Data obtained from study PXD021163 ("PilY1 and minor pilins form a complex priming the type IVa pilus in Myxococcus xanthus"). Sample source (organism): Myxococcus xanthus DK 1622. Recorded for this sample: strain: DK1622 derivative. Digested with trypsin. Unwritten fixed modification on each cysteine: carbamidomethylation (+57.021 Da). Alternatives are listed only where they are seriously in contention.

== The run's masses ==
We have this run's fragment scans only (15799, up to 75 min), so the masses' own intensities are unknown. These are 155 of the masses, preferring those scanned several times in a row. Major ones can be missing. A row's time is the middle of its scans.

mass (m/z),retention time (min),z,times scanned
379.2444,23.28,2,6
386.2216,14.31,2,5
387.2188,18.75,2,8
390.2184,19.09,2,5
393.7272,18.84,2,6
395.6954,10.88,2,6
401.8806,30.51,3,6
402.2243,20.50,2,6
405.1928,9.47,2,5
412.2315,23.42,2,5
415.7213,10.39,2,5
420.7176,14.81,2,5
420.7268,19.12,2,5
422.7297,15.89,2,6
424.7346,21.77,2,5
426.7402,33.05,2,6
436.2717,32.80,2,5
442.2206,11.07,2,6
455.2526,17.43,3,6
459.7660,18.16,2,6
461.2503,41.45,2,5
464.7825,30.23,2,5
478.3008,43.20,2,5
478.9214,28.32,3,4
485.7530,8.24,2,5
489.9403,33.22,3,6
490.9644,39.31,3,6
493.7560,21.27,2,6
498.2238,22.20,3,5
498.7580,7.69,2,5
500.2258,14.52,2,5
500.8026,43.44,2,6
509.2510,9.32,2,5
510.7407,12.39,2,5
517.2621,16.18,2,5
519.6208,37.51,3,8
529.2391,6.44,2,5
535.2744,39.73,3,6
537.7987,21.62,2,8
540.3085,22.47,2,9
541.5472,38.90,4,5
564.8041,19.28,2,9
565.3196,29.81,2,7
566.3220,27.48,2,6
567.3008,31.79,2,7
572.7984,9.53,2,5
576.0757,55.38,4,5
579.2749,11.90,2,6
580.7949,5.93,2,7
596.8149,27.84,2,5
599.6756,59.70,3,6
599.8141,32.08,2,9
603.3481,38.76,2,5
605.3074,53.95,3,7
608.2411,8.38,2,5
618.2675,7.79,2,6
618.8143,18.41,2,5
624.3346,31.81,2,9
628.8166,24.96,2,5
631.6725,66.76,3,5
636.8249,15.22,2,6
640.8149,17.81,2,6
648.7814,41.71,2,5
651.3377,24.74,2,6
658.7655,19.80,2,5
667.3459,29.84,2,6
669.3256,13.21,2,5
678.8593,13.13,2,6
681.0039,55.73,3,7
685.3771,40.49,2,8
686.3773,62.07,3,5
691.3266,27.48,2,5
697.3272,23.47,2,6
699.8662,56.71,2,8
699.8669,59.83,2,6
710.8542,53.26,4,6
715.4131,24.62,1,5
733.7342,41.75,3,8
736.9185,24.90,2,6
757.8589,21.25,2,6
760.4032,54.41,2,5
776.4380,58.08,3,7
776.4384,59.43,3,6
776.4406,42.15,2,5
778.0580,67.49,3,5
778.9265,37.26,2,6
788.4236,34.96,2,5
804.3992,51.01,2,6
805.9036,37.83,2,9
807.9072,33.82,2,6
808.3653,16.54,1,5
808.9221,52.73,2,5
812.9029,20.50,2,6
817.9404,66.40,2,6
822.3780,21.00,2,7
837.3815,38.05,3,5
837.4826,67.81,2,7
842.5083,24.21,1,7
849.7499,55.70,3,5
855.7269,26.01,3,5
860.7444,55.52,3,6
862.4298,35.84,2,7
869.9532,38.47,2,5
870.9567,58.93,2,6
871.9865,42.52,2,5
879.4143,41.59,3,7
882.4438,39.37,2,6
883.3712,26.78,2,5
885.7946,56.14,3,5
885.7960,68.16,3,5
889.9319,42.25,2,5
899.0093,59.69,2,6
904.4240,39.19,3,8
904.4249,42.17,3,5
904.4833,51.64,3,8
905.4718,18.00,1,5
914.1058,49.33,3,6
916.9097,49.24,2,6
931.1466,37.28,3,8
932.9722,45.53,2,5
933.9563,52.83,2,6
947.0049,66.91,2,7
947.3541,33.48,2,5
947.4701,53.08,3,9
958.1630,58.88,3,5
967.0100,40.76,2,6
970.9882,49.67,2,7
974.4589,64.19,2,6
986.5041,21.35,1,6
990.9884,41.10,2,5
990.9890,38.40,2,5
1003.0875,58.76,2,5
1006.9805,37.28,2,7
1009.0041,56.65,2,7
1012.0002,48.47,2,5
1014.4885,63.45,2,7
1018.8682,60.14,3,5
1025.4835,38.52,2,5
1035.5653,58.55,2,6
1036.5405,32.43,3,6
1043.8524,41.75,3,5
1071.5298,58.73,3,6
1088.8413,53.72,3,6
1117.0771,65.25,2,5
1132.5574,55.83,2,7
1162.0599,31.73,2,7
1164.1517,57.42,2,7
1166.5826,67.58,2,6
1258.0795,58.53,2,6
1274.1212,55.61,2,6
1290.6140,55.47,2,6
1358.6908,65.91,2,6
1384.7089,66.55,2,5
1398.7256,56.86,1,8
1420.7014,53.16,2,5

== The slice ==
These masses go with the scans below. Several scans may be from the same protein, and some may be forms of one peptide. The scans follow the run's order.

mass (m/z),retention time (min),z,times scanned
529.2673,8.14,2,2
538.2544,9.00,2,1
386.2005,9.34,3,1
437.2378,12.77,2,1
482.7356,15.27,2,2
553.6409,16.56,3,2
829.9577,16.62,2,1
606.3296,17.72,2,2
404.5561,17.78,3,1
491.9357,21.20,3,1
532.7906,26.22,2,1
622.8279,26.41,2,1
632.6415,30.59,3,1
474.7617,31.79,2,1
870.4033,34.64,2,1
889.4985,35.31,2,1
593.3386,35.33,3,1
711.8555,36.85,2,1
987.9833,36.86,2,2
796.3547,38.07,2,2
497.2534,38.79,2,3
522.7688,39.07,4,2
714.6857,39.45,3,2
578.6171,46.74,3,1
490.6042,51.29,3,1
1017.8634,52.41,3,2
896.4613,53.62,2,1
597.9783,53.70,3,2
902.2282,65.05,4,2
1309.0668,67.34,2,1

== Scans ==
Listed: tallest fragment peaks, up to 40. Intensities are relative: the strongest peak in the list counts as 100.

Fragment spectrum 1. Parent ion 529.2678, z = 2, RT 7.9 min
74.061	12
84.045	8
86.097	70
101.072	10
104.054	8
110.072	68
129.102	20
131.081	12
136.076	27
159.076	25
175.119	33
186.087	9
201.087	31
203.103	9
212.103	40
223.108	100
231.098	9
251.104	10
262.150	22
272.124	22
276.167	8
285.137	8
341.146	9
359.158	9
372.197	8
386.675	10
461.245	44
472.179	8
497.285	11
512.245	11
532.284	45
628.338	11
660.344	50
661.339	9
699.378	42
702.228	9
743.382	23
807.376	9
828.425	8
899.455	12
Assignments: 175.119: y1 +R | 628.338: y5 | 699.378: y6 +A | 828.425: y7 +E | 899.455: y8 +A | 159.076: b2 +AS | 359.158: b4 +AE | 512.245: y4-NH3 | 212.103: b3-H2O | 341.146: b4-H2O | 131.081: a2 | 272.124: internal-AEA | 84.045: imm(E-H2O) | 101.072: imm(Q)
Assignment: ASAEAVPQER (almost certain)
Probable second peptide in the scan: SYM(+15.99)QAANTR (2+), giving 251.104: b2 | 276.167: y2 | 461.245: y4 | 532.284: y5 | 660.344: y6 | 807.376: y7

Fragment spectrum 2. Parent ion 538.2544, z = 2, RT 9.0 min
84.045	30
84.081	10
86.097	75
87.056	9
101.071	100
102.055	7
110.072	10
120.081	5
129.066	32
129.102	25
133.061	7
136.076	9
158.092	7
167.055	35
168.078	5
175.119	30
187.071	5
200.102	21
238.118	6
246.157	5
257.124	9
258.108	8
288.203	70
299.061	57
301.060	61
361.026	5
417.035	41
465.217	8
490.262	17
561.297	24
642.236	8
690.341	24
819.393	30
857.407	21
Assignments: 175.119: y1 +R | 288.203: y2 +L | 490.262: y4 +SD | 561.297: y5 +A | 690.341: y6 +E | 129.066: b2 +GA | 257.124: b3 +Q | 158.092: y1-NH3 | 465.217: y8-H2O(2+) | 101.071: a2 | 200.102: internal-AQ | 258.108: internal-QE | 84.045: imm(E-H2O) | 86.097: imm(L/I) | 102.055: imm(E)
Assignment: GAQEEASDLR (almost certain)

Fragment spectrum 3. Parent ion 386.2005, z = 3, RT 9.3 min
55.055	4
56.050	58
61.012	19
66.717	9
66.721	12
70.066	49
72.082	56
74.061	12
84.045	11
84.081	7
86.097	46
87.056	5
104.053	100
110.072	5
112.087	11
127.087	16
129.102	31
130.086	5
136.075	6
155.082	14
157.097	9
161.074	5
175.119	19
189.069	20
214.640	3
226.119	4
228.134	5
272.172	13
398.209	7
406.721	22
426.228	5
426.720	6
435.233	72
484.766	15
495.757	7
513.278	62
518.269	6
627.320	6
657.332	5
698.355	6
Assignments: 175.119: y1 +R | 272.172: y2 +P | 214.640: y3(2+) +R | 406.721: y7(2+) | 435.233: y8(2+) +G | 484.766: y9(2+) +V | 513.278: y10(2+) +G | 189.069: b2 +MG | 627.320: y5-NH3 | 698.355: y6-NH3 | 398.209: y7-NH3(2+) | 426.228: y8-H2O(2+) | 426.720: y8-NH3(2+) | 161.074: a2 | 127.087: internal-GP-CO | 129.102: internal-GV-CO | 155.082: internal-GP | 157.097: internal-GV | 226.119: internal-GPA | 70.066: imm(P) | 72.082: imm(V) | 84.045: imm(E-H2O) | 104.053: imm(M) | 112.087: imm(R-NH3)
Assignment: MGVGPASERPR (almost certain)

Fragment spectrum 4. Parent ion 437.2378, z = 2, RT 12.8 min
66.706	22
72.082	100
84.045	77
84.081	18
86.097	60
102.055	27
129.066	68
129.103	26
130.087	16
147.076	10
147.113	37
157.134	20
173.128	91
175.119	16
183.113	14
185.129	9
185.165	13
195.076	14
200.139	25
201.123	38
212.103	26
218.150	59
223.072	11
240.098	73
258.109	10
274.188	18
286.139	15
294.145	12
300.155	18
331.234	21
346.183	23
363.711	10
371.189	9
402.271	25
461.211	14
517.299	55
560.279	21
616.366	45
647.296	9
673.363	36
Assignments: 147.113: y1 +K | 218.150: y2 +A | 331.234: y3 +L | 402.271: y4 +A | 517.299: y5 +D | 616.366: y6 +V | 258.109: b2 +EQ | 129.103: y1-H2O | 130.087: y1-NH3 | 200.139: y2-H2O | 201.123: y2-NH3 | 363.711: y7-H2O(2+) | 240.098: b2-H2O | 102.055: a1 | 157.134: internal-AL-CO | 185.129: internal-AL | 286.139: internal-VDA | 300.155: internal-DAL | 72.082: imm(V) | 84.045: imm(E-H2O) | 84.081: imm(K-NH3) | 86.097: imm(L/I)
Assignment: EQVDALAK (almost certain)

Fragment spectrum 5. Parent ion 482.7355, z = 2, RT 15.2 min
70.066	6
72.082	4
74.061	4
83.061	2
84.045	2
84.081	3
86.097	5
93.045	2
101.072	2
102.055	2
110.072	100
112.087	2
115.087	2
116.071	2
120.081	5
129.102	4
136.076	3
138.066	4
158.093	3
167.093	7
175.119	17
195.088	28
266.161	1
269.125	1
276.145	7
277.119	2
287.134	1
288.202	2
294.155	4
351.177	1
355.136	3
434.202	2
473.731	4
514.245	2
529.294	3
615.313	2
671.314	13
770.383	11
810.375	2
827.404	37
Assignments: 175.119: y1 +R | 671.314: y5 | 770.383: y6 +V | 827.404: y7 +G | 195.088: b2 +HG | 294.155: b3 +V | 351.177: b4 +G | 514.245: b5 +Y | 158.093: y1-NH3 | 287.134: y2-NH3 | 434.202: y3-NH3 | 810.375: y7-NH3 | 276.145: b3-H2O | 167.093: a2 | 266.161: a3 | 473.731: prec-H2O(2+) | 277.119: internal-FE | 72.082: imm(V) | 84.045: imm(E-H2O) | 102.055: imm(E) | 110.072: imm(H) | 112.087: imm(R-NH3) | 120.081: imm(F) | 136.076: imm(Y)
Assignment: HGVGYFER (almost certain)

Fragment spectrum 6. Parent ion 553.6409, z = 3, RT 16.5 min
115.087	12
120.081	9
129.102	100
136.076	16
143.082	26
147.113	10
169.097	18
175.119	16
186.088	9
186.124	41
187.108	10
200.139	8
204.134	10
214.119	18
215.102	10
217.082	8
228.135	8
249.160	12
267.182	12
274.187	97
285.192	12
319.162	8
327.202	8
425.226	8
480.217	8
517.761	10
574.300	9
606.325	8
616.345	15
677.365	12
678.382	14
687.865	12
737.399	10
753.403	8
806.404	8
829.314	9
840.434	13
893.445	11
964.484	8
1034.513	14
Assignments: 175.119: y1 +R | 274.187: y2 +V | 616.345: y6 | 753.403: y7 +H | 840.434: y8 +S | 1034.513: y10 +GH | 517.761: y10(2+) | 574.300: y11(2+) +I | 687.865: y13(2+) +NL | 737.399: y14(2+) +V | 186.124: b2 +GK | 285.192: b3 +V | 169.097: b2-NH3 | 267.182: b3-H2O | 187.108: internal-DV-CO | 200.139: internal-NL-CO | 214.119: internal-VN | 215.102: internal-DV | 228.135: internal-NL | 327.202: internal-VNL
Assignment: GKVNLIGHSHGGLDVR (almost certain)

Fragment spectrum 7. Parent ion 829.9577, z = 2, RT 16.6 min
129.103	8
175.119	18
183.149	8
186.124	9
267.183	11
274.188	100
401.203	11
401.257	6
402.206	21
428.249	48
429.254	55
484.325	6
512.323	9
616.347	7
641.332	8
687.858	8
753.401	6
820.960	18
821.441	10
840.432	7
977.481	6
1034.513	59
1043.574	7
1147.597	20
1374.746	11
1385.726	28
Same neutral mass as scan 6, in a different charge state and at about the same time. The peaks in common include scan 6's b2, y1, y2, y6, y7, y8, y10 and y13(2+).
Assignments: 175.119: y1 +R | 274.188: y2 +V | 616.347: y6 | 753.401: y7 +H | 840.432: y8 +S | 977.481: y9 +H | 1034.513: y10 +G | 1147.597: y11 +I | 687.858: y13(2+) +NL | 186.124: b2 +GK | 512.323: b5 +VNL | 1043.574: b10 | 1385.726: b14 | 267.183: b3-H2O | 484.325: a5 | 820.960: prec-H2O(2+) | 821.441: prec-NH3(2+)
Assignment: GKVNLIGHSHGGLDVR (almost certain)

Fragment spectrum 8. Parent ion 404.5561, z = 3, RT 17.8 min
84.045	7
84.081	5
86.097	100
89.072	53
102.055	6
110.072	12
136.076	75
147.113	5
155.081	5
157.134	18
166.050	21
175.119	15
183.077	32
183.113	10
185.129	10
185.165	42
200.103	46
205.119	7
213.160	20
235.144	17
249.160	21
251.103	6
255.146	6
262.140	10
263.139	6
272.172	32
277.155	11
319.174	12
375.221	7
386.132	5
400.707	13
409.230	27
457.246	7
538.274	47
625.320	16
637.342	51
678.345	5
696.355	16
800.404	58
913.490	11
Assignments: 175.119: y1 +R | 272.172: y2 +P | 409.230: y3 +H | 205.119: y3(2+) | 538.274: y4 +E | 637.342: y5 +V | 319.174: y5(2+) | 800.404: y6 +Y | 400.707: y6(2+) | 913.490: y7 +L | 457.246: y7(2+) | 200.103: b2 +AQ | 255.146: y2-NH3 | 183.077: b2-NH3 | 185.165: internal-VL-CO | 213.160: internal-VL | 235.144: internal-YV-CO | 249.160: internal-LY-CO | 263.139: internal-YV | 277.155: internal-LY | 84.045: imm(E-H2O) | 86.097: imm(L/I) | 102.055: imm(E) | 110.072: imm(H) | 136.076: imm(Y)
Assignment: AQVLYVEHPR (almost certain)

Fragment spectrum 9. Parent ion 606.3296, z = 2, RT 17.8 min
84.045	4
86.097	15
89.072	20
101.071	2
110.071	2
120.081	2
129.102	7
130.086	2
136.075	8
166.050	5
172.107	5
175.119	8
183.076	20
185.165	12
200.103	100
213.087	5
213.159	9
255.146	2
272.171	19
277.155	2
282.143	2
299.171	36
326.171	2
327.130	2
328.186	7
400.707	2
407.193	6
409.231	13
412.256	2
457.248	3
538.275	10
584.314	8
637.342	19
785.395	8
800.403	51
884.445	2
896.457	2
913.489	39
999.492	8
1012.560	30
The same neutral mass as scan 8, at another charge and at about the same time. Shared peaks include scan 8's y2, y3, y4, y5, y6, y6(2+), y7 and y7(2+).
Assignments: 175.119: y1 +R | 272.171: y2 +P | 409.231: y3 +H | 538.275: y4 +E | 637.342: y5 +V | 800.403: y6 +Y | 400.707: y6(2+) | 913.489: y7 +L | 457.248: y7(2+) | 1012.560: y8 +V | 200.103: b2 +AQ | 299.171: b3 +V | 412.256: b4 +L | 255.146: y2-NH3 | 896.457: y7-NH3 | 183.076: b2-NH3 | 282.143: b3-NH3 | 172.107: a2 | 185.165: internal-VL-CO | 213.159: internal-VL | 277.155: internal-LY | 84.045: imm(E-H2O) | 86.097: imm(L/I) | 101.071: imm(Q) | 110.071: imm(H) | 136.075: imm(Y)
Assignment: AQVLYVEHPR (almost certain)

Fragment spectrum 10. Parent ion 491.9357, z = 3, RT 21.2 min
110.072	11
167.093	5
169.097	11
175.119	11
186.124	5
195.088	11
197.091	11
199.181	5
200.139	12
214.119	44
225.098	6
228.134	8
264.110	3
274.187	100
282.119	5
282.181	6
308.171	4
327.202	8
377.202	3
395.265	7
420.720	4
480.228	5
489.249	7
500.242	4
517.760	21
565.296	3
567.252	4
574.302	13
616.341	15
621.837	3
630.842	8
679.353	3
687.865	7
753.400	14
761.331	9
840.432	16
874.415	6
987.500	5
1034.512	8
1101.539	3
Relative to scan 7, the neutral mass is about 185.12 Da lighter. Recurring here: that scan's y1, y2, y6, y7, y8, y10 and y13(2+). Moved by the same mass: that scan's b5 to 327.202 (b3 here).
Assignments: 175.119: y1 +R | 274.187: y2 +V | 616.341: y6 | 753.400: y7 +H | 377.202: y7(2+) | 840.432: y8 +S | 420.720: y8(2+) | 489.249: y9(2+) +H | 1034.512: y10 +G | 517.760: y10(2+) | 574.302: y11(2+) +I | 630.842: y12(2+) +L | 687.865: y13(2+) +N | 214.119: b2 +VN | 327.202: b3 +L | 565.296: y11-H2O(2+) | 621.837: y12-H2O(2+) | 679.353: y13-NH3(2+) | 197.091: b2-NH3 | 186.124: a2 | 167.093: internal-GH-CO | 195.088: internal-GH | 200.139: internal-NL-CO | 225.098: internal-HS | 228.134: internal-NL | 264.110: internal-GHS-H2O | 282.119: internal-GHS | 308.171: internal-IGH | 110.072: imm(H)
Assignment: VNLIGHSHGGLDVR (almost certain)

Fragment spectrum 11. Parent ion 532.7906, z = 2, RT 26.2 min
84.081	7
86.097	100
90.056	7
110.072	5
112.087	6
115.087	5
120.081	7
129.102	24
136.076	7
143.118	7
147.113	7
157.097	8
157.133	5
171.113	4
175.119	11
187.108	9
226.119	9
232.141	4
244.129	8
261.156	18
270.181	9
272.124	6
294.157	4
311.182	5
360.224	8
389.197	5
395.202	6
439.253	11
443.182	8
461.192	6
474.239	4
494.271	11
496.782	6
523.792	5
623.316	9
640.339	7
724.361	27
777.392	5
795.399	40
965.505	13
Assignments: 175.119: y1 +R | 232.141: y2 +G | 395.202: y3 +Y | 494.271: y4 +V | 623.316: y5 +E | 724.361: y6 +T | 795.399: y7 +A | 965.505: y9 +GI | 157.097: b2 +VG | 270.181: b3 +I | 777.392: y7-H2O | 389.197: y7-H2O(2+) | 129.102: a2 | 143.118: internal-GI-CO | 171.113: internal-GI | 86.097: imm(L/I) | 112.087: imm(R-NH3) | 136.076: imm(Y)
Assignment: VGIATEVYGR (almost certain)

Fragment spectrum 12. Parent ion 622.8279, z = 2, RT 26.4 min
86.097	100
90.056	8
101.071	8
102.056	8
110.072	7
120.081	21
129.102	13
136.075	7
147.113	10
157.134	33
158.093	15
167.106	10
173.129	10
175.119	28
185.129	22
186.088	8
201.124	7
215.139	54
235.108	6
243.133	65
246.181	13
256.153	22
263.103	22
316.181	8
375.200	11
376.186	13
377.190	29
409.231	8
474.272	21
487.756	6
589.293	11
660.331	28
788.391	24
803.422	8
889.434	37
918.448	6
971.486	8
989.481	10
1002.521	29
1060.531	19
Assignments: 175.119: y1 +R | 375.200: y3 +AE | 474.272: y4 +V | 589.293: y5 +D | 660.331: y6 +A | 788.391: y7 +Q | 889.434: y8 +T | 1002.521: y9 +L | 243.133: b2 +LE | 158.093: y1-NH3 | 215.139: a2 | 86.097: imm(L/I) | 101.071: imm(Q) | 102.056: imm(E)
Assignment: LELTQADVAER (almost certain)

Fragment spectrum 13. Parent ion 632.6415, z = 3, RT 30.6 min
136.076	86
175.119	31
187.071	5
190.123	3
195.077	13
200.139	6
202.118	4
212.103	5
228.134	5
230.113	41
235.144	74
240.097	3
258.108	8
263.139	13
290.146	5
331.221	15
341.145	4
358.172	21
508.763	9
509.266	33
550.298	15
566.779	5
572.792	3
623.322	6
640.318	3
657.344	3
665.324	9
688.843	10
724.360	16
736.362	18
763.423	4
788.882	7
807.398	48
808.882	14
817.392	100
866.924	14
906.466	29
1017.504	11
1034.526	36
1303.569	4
Assignments: 175.119: y1 +R | 331.221: y2 +R | 657.344: y5 +PND | 509.266: y8(2+) +TMK | 566.779: y9(2+) +D | 623.322: y10(2+) +L | 688.843: y11(2+) +M | 724.360: y12(2+) +A | 788.882: y13(2+) +E | 817.392: y14(2+) +G | 866.924: y15(2+) +V | 263.139: b2 +YV | 640.318: y5-NH3 | 808.882: y14-NH3(2+) | 235.144: a2 | 187.071: internal-GE | 212.103: internal-PN | 240.097: internal-GEA-H2O | 258.108: internal-GEA | 136.076: imm(Y)
Assignment: YVGEAMLDTMKPNDRR (almost certain)

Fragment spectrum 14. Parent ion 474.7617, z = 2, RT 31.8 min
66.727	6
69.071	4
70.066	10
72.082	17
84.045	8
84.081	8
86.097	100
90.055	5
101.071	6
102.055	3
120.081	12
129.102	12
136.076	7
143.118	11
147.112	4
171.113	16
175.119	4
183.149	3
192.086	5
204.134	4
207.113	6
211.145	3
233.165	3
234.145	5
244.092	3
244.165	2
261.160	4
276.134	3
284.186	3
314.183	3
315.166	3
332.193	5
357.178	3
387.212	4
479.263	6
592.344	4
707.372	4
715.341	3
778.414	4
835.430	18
Assignments: 147.112: y1 +K | 204.134: y2 +G | 332.193: y3 +Q | 479.263: y4 +F | 592.344: y5 +L | 707.372: y6 +D | 778.414: y7 +A | 835.430: y8 +G | 171.113: b2 +IG | 357.178: b4 +AD | 129.102: y1-H2O | 314.183: y3-H2O | 315.166: y3-NH3 | 143.118: a2 | 233.165: internal-LF-CO | 244.092: internal-GAD | 261.160: internal-LF | 276.134: internal-FQ | 84.045: imm(Q-NH3) | 84.081: imm(K-NH3) | 86.097: imm(L/I) | 101.071: imm(Q) | 120.081: imm(F)
Assignment: IGADLFQGK (almost certain)

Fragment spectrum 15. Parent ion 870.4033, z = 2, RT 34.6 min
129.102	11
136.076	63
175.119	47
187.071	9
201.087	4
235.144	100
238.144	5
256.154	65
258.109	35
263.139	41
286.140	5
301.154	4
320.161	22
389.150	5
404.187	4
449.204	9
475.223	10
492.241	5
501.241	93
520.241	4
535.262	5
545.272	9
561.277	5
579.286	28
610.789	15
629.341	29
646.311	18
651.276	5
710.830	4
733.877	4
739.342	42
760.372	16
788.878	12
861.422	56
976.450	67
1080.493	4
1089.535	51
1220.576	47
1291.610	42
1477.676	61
Relative to scan 13, the neutral mass is about 156.11 Da lighter. The peaks in common include that scan's b2 and y1. Moved by the same mass, divided by the ion's charge: that scan's y5 to 501.241 (y4 here), y10(2+) to 545.272 (y9(2+) here), y11(2+) to 610.789 (y10(2+) here), y12(2+) to 646.311 (y11(2+) here), y13(2+) to 710.830 (y12(2+) here).
Assignments: 175.119: y1 +R | 404.187: y3 +ND | 501.241: y4 +P | 629.341: y5 +K | 760.372: y6 +M | 861.422: y7 +T | 976.450: y8 +D | 1089.535: y9 +L | 545.272: y9(2+) | 1220.576: y10 +M | 610.789: y10(2+) | 1291.610: y11 +A | 646.311: y11(2+) | 710.830: y12(2+) +E | 1477.676: y13 +G | 739.342: y13(2+) | 788.878: y14(2+) +V | 263.139: b2 +YV | 320.161: b3 +G | 449.204: b4 +E | 520.241: b5 +A | 651.276: b6 +M | 235.144: a2 | 492.241: a5 | 187.071: internal-GE | 201.087: internal-EA | 258.109: internal-GEA | 286.140: internal-VGE | 389.150: internal-GEAM | 136.076: imm(Y)
Assignment: YVGEAMLDTMKPNDR (highly likely)

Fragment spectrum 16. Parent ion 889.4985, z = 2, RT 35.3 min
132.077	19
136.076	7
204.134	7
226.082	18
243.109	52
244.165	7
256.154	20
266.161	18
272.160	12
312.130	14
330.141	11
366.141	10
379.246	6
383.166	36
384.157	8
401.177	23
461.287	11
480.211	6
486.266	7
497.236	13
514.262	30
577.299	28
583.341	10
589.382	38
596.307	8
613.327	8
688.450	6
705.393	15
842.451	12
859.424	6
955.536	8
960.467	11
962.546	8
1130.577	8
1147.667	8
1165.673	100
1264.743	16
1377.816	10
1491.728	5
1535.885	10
Assignments: 204.134: y2 +GK | 577.299: y5 +PFE | 705.393: y6 +K | 842.451: y7 +H | 955.536: y8 +L | 1165.673: y10 +PI | 583.341: y10(2+) | 1264.743: y11 +V | 1377.816: y12 +L | 1535.885: y14 +SA | 243.109: b2 +NQ | 330.141: b3 +S | 401.177: b4 +A | 514.262: b5 +L | 613.327: b6 +V | 1147.667: y10-H2O | 226.082: b2-NH3 | 312.130: b3-H2O | 383.166: b4-H2O | 497.236: b5-NH3 | 596.307: b6-NH3 | 486.266: a5 | 266.161: internal-HK | 272.160: internal-SAL | 379.246: internal-LHK | 461.287: internal-PILH | 589.382: internal-PILHK
Assignment: NQSALVPILHKPFEGK (almost certain)

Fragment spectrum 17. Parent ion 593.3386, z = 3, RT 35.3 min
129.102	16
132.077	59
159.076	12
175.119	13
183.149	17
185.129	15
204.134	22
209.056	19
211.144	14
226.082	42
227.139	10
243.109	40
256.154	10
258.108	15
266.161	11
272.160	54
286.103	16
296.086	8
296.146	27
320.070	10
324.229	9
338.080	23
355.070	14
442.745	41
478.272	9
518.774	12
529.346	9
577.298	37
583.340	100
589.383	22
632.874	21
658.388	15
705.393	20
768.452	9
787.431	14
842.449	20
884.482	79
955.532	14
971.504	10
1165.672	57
Same neutral mass as scan 16, in a different charge state and at about the same time. Recurring here: scan 16's b2, y2, y5, y6, y7, y8, y10 and y10(2+).
Assignments: 204.134: y2 +GK | 577.298: y5 +PFE | 705.393: y6 +K | 842.449: y7 +H | 955.532: y8 +L | 478.272: y8(2+) | 1165.672: y10 +PI | 583.340: y10(2+) | 632.874: y11(2+) +V | 768.452: y14(2+) +SAL | 243.109: b2 +NQ | 129.102: y1-H2O | 226.082: b2-NH3 | 159.076: internal-SA | 183.149: internal-PI-CO | 185.129: internal-AL | 211.144: internal-PI | 266.161: internal-HK | 272.160: internal-SAL | 324.229: internal-PIL | 589.383: internal-PILHK
Assignment: NQSALVPILHKPFEGK (almost certain)

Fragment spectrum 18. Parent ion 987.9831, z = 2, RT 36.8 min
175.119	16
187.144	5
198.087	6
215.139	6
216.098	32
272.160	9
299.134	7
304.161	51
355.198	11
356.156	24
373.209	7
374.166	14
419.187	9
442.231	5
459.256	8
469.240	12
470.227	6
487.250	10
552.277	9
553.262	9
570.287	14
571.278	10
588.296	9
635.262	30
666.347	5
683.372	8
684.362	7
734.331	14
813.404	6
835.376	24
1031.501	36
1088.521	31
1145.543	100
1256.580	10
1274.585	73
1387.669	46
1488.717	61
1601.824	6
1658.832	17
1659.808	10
Assignments: 175.119: y1 +R | 304.161: y2 +E | 419.187: y3 +D | 635.262: y5 +SE | 734.331: y6 +V | 835.376: y7 +T | 1031.501: y9 +PV | 1088.521: y10 +G | 1145.543: y11 +G | 1274.585: y12 +E | 1387.669: y13 +L | 1488.717: y14 +T | 1658.832: y16 +GL | 216.098: b2 +NT | 374.166: b4 +TG | 487.250: b5 +L | 588.296: b6 +T | 1256.580: y12-H2O | 198.087: b2-H2O | 299.134: b3-H2O | 356.156: b4-H2O | 469.240: b5-H2O | 470.227: b5-NH3 | 570.287: b6-H2O | 683.372: b7-H2O | 684.362: b7-NH3 | 813.404: b8-NH3 | 459.256: a5 | 187.144: internal-LT-CO | 215.139: internal-LT | 272.160: internal-TGL | 355.198: internal-GPVT | 373.209: internal-TTGL
Assignment: NTTGLTLEGGPVTVSEDER (almost certain)

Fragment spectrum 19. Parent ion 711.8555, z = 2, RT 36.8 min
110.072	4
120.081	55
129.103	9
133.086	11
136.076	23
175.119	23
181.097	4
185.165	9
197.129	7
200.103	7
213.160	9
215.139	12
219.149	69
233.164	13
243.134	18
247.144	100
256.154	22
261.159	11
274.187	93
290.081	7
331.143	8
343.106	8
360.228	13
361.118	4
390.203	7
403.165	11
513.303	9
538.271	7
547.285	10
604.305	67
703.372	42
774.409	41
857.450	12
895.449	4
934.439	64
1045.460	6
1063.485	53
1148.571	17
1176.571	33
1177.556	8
Assignments: 175.119: y1 +R | 274.187: y2 +V | 547.285: y5 +SAD | 604.305: y6 +G | 703.372: y7 +V | 774.409: y8 +A | 934.439: y9 +C | 1063.485: y10 +E | 1176.571: y11 +L | 247.144: b2 +VF | 360.228: b3 +L | 219.149: a2 | 215.139: internal-LE-CO | 233.164: internal-FL-CO | 243.134: internal-LE | 261.159: internal-FL | 290.081: internal-EC | 331.143: internal-CAV | 343.106: internal-ECA-H2O | 361.118: internal-ECA | 390.203: internal-FLE | 403.165: internal-LEC | 120.081: imm(F)
Assignment: VFLECAVGSADVR (almost certain)

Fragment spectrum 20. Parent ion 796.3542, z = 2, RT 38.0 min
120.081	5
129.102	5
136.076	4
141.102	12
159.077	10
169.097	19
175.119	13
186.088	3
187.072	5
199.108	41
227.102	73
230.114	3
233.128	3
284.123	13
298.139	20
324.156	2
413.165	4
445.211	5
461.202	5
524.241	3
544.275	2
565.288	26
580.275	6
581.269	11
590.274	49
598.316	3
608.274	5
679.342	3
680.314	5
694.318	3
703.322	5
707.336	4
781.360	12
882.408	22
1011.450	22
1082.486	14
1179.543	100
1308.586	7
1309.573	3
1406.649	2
Assignments: 175.119: y1 +R | 565.288: y4 +GFW | 680.314: y5 +D | 781.360: y6 +T | 882.408: y7 +T | 1011.450: y8 +E | 1082.486: y9 +A | 1179.543: y10 +P | 590.274: y10(2+) | 1308.586: y11 +E | 703.322: y12(2+) +P | 187.072: b2 +DA | 284.123: b3 +P | 413.165: b4 +E | 581.269: y10-H2O(2+) | 694.318: y12-H2O(2+) | 159.077: a2 | 141.102: internal-AP-CO | 169.097: internal-AP | 199.108: internal-PE-CO | 227.102: internal-PE | 298.139: internal-APE | 324.156: internal-PEP | 120.081: imm(F)
Assignment: DAPEPAETTDGFWR (almost certain)

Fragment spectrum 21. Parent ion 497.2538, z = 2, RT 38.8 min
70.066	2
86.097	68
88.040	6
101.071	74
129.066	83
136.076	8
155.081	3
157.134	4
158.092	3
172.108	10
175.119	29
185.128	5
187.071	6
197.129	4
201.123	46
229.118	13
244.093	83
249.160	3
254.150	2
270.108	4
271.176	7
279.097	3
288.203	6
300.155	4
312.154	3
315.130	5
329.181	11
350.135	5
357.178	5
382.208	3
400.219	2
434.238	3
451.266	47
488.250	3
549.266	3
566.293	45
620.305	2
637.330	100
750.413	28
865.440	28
Assignments: 175.119: y1 +R | 288.203: y2 +L | 451.266: y3 +Y | 566.293: y4 +D | 637.330: y5 +A | 750.413: y6 +L | 865.440: y7 +D | 129.066: b2 +GA | 244.093: b3 +D | 357.178: b4 +L | 158.092: y1-NH3 | 271.176: y2-NH3 | 434.238: y3-NH3 | 549.266: y4-NH3 | 620.305: y5-NH3 | 101.071: a2 | 329.181: a4 | 488.250: prec-H2O(2+) | 157.134: internal-LA-CO | 185.128: internal-LA | 187.071: internal-AD | 201.123: internal-DL-CO | 229.118: internal-DL | 279.097: internal-DY | 300.155: internal-ADL | 350.135: internal-ADY | 86.097: imm(L/I) | 88.040: imm(D) | 136.076: imm(Y)
Assignment: GADLADYLR (almost certain)

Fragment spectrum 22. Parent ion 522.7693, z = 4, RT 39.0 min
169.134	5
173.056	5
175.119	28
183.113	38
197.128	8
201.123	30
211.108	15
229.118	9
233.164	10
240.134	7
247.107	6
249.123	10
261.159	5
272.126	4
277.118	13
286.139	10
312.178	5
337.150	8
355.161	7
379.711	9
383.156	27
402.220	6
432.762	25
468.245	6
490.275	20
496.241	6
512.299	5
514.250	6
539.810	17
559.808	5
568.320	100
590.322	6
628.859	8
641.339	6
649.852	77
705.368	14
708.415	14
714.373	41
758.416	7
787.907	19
Assignments: 175.119: y1 +R | 312.178: y2 +H | 512.299: y4 +TV | 708.415: y6 +PV | 432.762: y7(2+) +R | 490.275: y8(2+) +D | 539.810: y9(2+) +V | 568.320: y10(2+) +G | 649.852: y11(2+) +Y | 714.373: y12(2+) +E | 787.907: y13(2+) +F | 229.118: b2 +EV | 286.139: b3 +G | 514.250: b5 +DL | 559.808: y10-NH3(2+) | 641.339: y11-NH3(2+) | 705.368: y12-H2O(2+) | 211.108: b2-H2O | 383.156: b4-H2O | 496.241: b5-H2O | 201.123: a2 | 169.134: internal-PV-CO | 173.056: internal-GD | 197.128: internal-PV | 233.164: internal-LF-CO | 249.123: internal-FE-CO | 261.159: internal-LF | 272.126: internal-VGD | 277.118: internal-FE
Assignment: EVGDLFEYGVDRPVTVHR (almost certain)

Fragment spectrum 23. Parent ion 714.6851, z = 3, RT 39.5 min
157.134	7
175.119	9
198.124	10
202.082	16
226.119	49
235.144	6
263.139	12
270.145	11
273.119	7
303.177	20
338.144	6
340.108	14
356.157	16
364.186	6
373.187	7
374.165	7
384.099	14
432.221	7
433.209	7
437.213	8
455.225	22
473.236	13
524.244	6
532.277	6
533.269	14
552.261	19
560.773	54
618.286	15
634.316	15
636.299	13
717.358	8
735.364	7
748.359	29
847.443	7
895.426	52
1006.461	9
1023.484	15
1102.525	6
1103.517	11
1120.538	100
Assignments: 175.119: y1 +R | 303.177: y2 +Q | 432.221: y3 +E | 533.269: y4 +T | 634.316: y5 +T | 748.359: y6 +N | 895.426: y7 +F | 1023.484: y8 +Q | 1120.538: y9 +P | 560.773: y9(2+) | 202.082: b3 +SGG | 273.119: b4 +A | 374.165: b5 +T | 473.236: b6 +V | 636.299: b7 +Y | 735.364: b8 +V | 1006.461: y8-NH3 | 1102.525: y9-H2O | 1103.517: y9-NH3 | 552.261: y9-NH3(2+) | 356.157: b5-H2O | 455.225: b6-H2O | 618.286: b7-H2O | 717.358: b8-H2O | 198.124: internal-PQ-CO | 226.119: internal-PQ | 235.144: internal-VY-CO | 263.139: internal-VY | 364.186: internal-TVY | 373.187: internal-PQF
Assignment: SGGATVYVTSVPQFNTTEQR (almost certain)

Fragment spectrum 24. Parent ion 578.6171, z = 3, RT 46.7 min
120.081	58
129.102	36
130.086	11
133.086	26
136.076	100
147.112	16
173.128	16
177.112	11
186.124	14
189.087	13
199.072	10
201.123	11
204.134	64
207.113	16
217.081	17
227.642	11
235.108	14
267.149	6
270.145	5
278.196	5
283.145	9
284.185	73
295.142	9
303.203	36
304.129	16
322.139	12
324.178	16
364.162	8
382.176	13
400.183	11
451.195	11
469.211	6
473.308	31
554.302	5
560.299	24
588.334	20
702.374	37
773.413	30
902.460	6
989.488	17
Assignments: 147.112: y1 +K | 204.134: y2 +G | 303.203: y3 +V | 473.308: y5 +GL | 588.334: y6 +D | 702.374: y7 +N | 773.413: y8 +A | 902.460: y9 +E | 989.488: y10 +S | 201.123: b2 +LS | 129.102: y1-H2O | 130.086: y1-NH3 | 186.124: y2-H2O | 270.145: b3-H2O | 173.128: a2 | 189.087: internal-SE-CO | 199.072: internal-SE-H2O | 207.113: internal-SF-CO | 217.081: internal-SE | 235.108: internal-SF | 267.149: internal-FF-CO | 295.142: internal-FF | 304.129: internal-SSF-H2O | 322.139: internal-SSF | 382.176: internal-SFF | 400.183: internal-NDGL | 469.211: internal-SSFF | 120.081: imm(F) | 136.076: imm(Y)
Assignment: LSSFFYSEANDGLVGK (almost certain)

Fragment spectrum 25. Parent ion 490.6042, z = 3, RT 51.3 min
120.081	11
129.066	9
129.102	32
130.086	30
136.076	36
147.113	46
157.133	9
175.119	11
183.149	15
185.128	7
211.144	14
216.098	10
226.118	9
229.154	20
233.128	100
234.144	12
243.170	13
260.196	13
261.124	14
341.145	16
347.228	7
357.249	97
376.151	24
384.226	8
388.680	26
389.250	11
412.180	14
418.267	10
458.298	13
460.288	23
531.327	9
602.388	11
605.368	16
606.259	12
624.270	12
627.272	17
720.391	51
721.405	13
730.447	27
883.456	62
Assignments: 147.113: y1 +K | 234.144: y2 +S | 347.228: y3 +L | 418.267: y4 +A | 602.388: y6 +LA | 730.447: y8 +GA | 216.098: b2 +TN | 627.272: b6 | 129.102: y1-H2O | 130.086: y1-NH3
Assignment: TNPQDAIGALAALSK (almost certain)

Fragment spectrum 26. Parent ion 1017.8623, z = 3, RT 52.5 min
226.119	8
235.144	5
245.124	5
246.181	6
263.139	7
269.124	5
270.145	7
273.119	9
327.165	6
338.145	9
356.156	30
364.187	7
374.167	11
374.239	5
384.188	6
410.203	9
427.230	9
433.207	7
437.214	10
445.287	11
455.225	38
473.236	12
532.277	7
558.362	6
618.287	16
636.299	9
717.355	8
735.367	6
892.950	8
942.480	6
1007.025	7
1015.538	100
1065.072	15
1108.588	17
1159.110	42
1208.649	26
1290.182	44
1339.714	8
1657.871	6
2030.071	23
Relative to scan 23, this peptide measures about 909.53 Da heavier. The peaks in common include that scan's b4, b5, b6, b7 and b8. Moved by the same mass, divided by the ion's charge: scan 23's y9 to 2030.071 (y18 here), y9(2+) to 1015.538 (y18(2+) here).
Assignments: 246.181: y2 +VK | 374.239: y3 +Q | 558.362: y5 +LA | 2030.071: y18 | 1015.538: y18(2+) | 1065.072: y19(2+) +V | 1108.588: y20(2+) +S | 1159.110: y21(2+) +T | 1208.649: y22(2+) +V | 1290.182: y23(2+) +Y | 1339.714: y24(2+) +V | 273.119: b4 | 374.167: b5 +T | 473.236: b6 +V | 636.299: b7 +Y | 735.367: b8 +V | 1007.025: y18-NH3(2+) | 356.156: b5-H2O | 455.225: b6-H2O | 618.287: b7-H2O | 717.355: b8-H2O | 245.124: a4 | 226.119: internal-PQ | 235.144: internal-VY-CO | 263.139: internal-VY | 364.187: internal-TVY
Assignment: SGGATVYVTSVPQFNTTEQRGEALLAQVK (highly likely)

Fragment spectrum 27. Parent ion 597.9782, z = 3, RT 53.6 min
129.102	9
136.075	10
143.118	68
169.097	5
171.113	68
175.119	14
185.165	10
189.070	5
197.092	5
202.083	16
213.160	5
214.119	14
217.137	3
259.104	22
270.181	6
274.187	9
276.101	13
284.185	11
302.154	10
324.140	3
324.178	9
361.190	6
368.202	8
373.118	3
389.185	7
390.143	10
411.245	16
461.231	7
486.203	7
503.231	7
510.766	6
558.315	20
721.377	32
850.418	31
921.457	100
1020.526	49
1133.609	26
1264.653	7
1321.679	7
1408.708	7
Assignments: 175.119: y1 +R | 274.187: y2 +V | 411.245: y3 +H | 558.315: y4 +F | 721.377: y5 +Y | 361.190: y5(2+) | 850.418: y6 +E | 921.457: y7 +A | 461.231: y7(2+) | 1020.526: y8 +V | 510.766: y8(2+) | 1133.609: y9 +L | 1264.653: y10 +M | 1321.679: y11 +G | 1408.708: y12 +S | 171.113: b2 +VA | 270.181: b3 +V | 143.118: a2 | 185.165: internal-LV-CO | 189.070: internal-GM | 202.083: internal-NS | 213.160: internal-LV | 214.119: internal-VN | 259.104: internal-NSG | 276.101: internal-SGM | 302.154: internal-GML | 389.185: internal-SGML | 390.143: internal-NSGM | 136.075: imm(Y)
Assignment: VAVNSGMLVAEYFHVR (almost certain)

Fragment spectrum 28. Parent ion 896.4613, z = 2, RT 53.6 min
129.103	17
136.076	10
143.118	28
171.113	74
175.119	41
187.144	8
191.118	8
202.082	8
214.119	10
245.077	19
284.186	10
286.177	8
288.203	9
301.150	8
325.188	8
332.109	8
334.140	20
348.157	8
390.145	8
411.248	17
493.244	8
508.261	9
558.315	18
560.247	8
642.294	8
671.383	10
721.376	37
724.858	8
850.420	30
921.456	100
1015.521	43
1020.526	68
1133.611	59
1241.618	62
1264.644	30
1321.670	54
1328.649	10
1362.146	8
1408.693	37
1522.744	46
Same neutral mass as scan 27, in a different charge state and at about the same time. Recurring here: that scan's y5, y6, y7, y8, y9, y10, y11 and y12.
Assignments: 175.119: y1 +R | 411.248: y3 +HV | 558.315: y4 +F | 721.376: y5 +Y | 850.420: y6 +E | 921.456: y7 +A | 1020.526: y8 +V | 1133.611: y9 +L | 1264.644: y10 +M | 1321.670: y11 +G | 1408.693: y12 +S | 1522.744: y13 +N | 171.113: b2 +VA | 642.294: b7-NH3 | 143.118: a2 | 202.082: internal-NS | 214.119: internal-VN | 301.150: internal-VNS | 390.145: internal-NSGM | 136.076: imm(Y)
Assignment: VAVNSGMLVAEYFHVR (almost certain)

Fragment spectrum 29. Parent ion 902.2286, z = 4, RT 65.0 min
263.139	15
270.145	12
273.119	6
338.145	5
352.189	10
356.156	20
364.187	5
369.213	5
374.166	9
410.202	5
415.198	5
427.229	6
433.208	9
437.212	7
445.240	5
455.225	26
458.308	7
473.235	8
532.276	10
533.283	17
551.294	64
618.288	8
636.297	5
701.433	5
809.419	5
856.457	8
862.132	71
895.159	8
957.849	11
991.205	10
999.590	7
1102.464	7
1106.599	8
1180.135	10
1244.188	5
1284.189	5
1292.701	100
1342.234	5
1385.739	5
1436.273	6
Compared with scan 26, this peptide measures about 554.32 Da heavier. Recurring here: that scan's b4, b5, b6 and b7. Moved by the same mass, divided by the ion's charge: scan 26's y18(2+) to 1292.701 (y23(2+) here), y19(2+) to 1342.234 (y24(2+) here), y20(2+) to 1385.739 (y25(2+) here), y21(2+) to 1436.273 (y26(2+) here).
Assignments: 458.308: y4 | 701.433: y6 +KD | 999.590: y9 +AQV | 1106.599: y20(2+) | 1180.135: y21(2+) +F | 1244.188: y22(2+) +Q | 1292.701: y23(2+) +P | 862.132: y23(3+) | 1342.234: y24(2+) +V | 895.159: y24(3+) | 1385.739: y25(2+) +S | 1436.273: y26(2+) +T | 957.849: y26(3+) | 273.119: b4 | 374.166: b5 +T | 473.235: b6 +V | 636.297: b7 +Y | 1284.189: y23-NH3(2+) | 356.156: b5-H2O | 455.225: b6-H2O | 618.288: b7-H2O | 445.240: a6 | 263.139: internal-VY | 364.187: internal-TVY
Assignment: SGGATVYVTSVPQFNTTEQRGEALLAQVKDIVAR (highly likely)

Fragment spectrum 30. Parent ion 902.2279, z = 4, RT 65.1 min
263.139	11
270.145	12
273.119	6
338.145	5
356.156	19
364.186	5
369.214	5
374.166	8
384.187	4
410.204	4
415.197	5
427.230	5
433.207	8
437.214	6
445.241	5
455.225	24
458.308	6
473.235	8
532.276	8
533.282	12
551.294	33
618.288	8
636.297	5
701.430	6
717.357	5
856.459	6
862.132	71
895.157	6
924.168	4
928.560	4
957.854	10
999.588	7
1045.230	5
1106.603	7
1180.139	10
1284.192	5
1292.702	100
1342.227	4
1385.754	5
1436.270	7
The same precursor as scan 29 and at about the same time. Shared peaks include that scan's y21(2+), y23(2+), y23(3+), y24(2+), y24(3+), y25(2+), y26(2+) and y26(3+).
Assignments: 458.308: y4 | 701.430: y6 +KD | 928.560: y8 +QV | 999.588: y9 +A | 1106.603: y20(2+) | 1180.139: y21(2+) +F | 1292.702: y23(2+) +PQ | 862.132: y23(3+) | 1342.227: y24(2+) +V | 895.157: y24(3+) | 1385.754: y25(2+) +S | 924.168: y25(3+) | 1436.270: y26(2+) +T | 957.854: y26(3+) | 1045.230: y28(3+) +YV | 273.119: b4 | 374.166: b5 +T | 473.235: b6 +V | 636.297: b7 +Y | 1284.192: y23-NH3(2+) | 356.156: b5-H2O | 455.225: b6-H2O | 618.288: b7-H2O | 717.357: b8-H2O | 445.241: a6 | 263.139: internal-VY | 364.186: internal-TVY
Assignment: SGGATVYVTSVPQFNTTEQRGEALLAQVKDIVAR (highly likely)

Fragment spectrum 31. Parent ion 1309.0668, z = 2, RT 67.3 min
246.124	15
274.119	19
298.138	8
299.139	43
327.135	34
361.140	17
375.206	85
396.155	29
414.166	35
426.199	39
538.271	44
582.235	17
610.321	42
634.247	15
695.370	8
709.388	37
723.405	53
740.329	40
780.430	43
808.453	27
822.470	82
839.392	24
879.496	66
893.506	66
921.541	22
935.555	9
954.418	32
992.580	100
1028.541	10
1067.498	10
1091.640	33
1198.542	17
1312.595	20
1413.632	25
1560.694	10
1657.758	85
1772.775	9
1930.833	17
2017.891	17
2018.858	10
Assignments: 375.206: y3 +PMK | 538.271: y4 +Y | 740.329: y6 +SD | 839.392: y7 +V | 954.418: y8 +D | 1067.498: y9 +L | 1198.542: y10 +M | 1312.595: y11 +N | 1413.632: y12 +T | 1560.694: y13 +F | 1657.758: y14 +P | 1772.775: y15 +D | 1930.833: y17 +GT | 2017.891: y18 +S | 327.135: b2 +YY | 414.166: b3 +S | 396.155: b3-H2O | 582.235: b4-H2O | 299.139: a2 | 246.124: internal-SW-CO | 274.119: internal-SW
Assignment: YYSWSGTDPFTNMLDVSDYPMK (almost certain)

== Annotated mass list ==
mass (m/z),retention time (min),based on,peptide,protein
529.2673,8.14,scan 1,ASAEAVPQER,agmK
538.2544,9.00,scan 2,GAQEEASDLR,agmK
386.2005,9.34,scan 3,MGVGPASERPR,Tim44-like domain-containing protein (Q1D5Y5)
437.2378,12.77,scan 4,EQVDALAK,DUF4139 domain-containing protein (Q1DEJ8)
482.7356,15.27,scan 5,HGVGYFER,DUF4139 domain-containing protein (Q1DEJ8)
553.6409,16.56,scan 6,GKVNLIGHSHGGLDVR,Lactonizing lipase (Q1D108)
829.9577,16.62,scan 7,GKVNLIGHSHGGLDVR,Lactonizing lipase (Q1D108)
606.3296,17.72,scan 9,AQVLYVEHPR,DUF4139 domain-containing protein (Q1DEJ8)
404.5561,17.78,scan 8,AQVLYVEHPR,DUF4139 domain-containing protein (Q1DEJ8)
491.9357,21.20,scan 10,VNLIGHSHGGLDVR,Lactonizing lipase (Q1D108)
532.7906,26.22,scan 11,VGIATEVYGR,a variant or close relative of DNA-binding protein (Q1DFR3)
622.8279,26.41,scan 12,LELTQADVAER,DNA-binding protein (Q1DFR3)
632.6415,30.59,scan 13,YVGEAMLDTMKPNDRR,DUF4139 domain-containing protein (Q1DEJ8)
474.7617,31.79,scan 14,IGADLFQGK,Tim44-like domain-containing protein (Q1D5Y5)
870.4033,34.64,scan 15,YVGEAMLDTMKPNDR,DUF4139 domain-containing protein (Q1DEJ8)
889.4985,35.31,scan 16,NQSALVPILHKPFEGK,DUF4139 domain-containing protein (Q1DEJ8)
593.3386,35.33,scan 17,NQSALVPILHKPFEGK,DUF4139 domain-containing protein (Q1DEJ8)
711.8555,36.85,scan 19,VFLECAVGSADVR,Tim44-like domain-containing protein (Q1D5Y5)
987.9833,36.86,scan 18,NTTGLTLEGGPVTVSEDER,DUF4139 domain-containing protein (Q1DEJ8)
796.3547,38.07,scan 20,DAPEPAETTDGFWR,DUF4139 domain-containing protein (Q1DEJ8)
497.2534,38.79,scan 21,GADLADYLR,Lactonizing lipase (Q1D108)
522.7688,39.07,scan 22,EVGDLFEYGVDRPVTVHR,DUF4139 domain-containing protein (Q1DEJ8)
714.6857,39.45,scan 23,SGGATVYVTSVPQFNTTEQR,Lactonizing lipase (Q1D108)
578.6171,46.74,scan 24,LSSFFYSEANDGLVGK,Lactonizing lipase (Q1D108)
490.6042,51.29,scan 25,TNPQDAIGALAALSK,Lactonizing lipase (Q1D108)
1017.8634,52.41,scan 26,SGGATVYVTSVPQFNTTEQRGEALLAQVK,Lactonizing lipase (Q1D108)
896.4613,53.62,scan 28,VAVNSGMLVAEYFHVR,DUF4139 domain-containing protein (Q1DEJ8)
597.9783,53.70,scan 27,VAVNSGMLVAEYFHVR,DUF4139 domain-containing protein (Q1DEJ8)
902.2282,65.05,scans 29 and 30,SGGATVYVTSVPQFNTTEQRGEALLAQVKDIVAR,Lactonizing lipase (Q1D108)
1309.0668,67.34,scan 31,YYSWSGTDPFTNMLDVSDYPMK,Lactonizing lipase (Q1D108)

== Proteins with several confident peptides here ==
- Scans 1 and 2: 2 peptides of Adventurous gliding motility protein AgmK (agmK, Q1D2V1). These scans cover residues 1623-1632 and 1709-1718 of its 3822 residues.
- Scans 3, 14 and 19: 3 peptides of Tim44-like domain-containing protein (MXAN_3756, Q1D5Y5). These scans cover residues 267-275, 391-403 and 425-435 of its 654 residues.
- Scans 4, 5, 8, 9, 13, 15, 16, 17, 18, 20, 22, 27 and 28: 10 peptides of DUF4139 domain-containing protein (MXAN_0657, Q1DEJ8). These scans cover residues 28-35, 357-390, 412-446, 472-487, 500-509, 517-530 and 590-597 of its 681 residues.
- Scans 6, 7, 10, 21, 23, 24, 25, 26, 29, 30 and 31: 9 peptides of Lactonizing lipase (MXAN_5522, Q1D108). These scans cover residues 73-106, 110-125, 147-155, 186-200 and 232-269 of its 319 residues.
- Scans 11 and 12: 2 peptides of DNA-binding protein (MXAN_0228, Q1DFR3) or of its close relatives.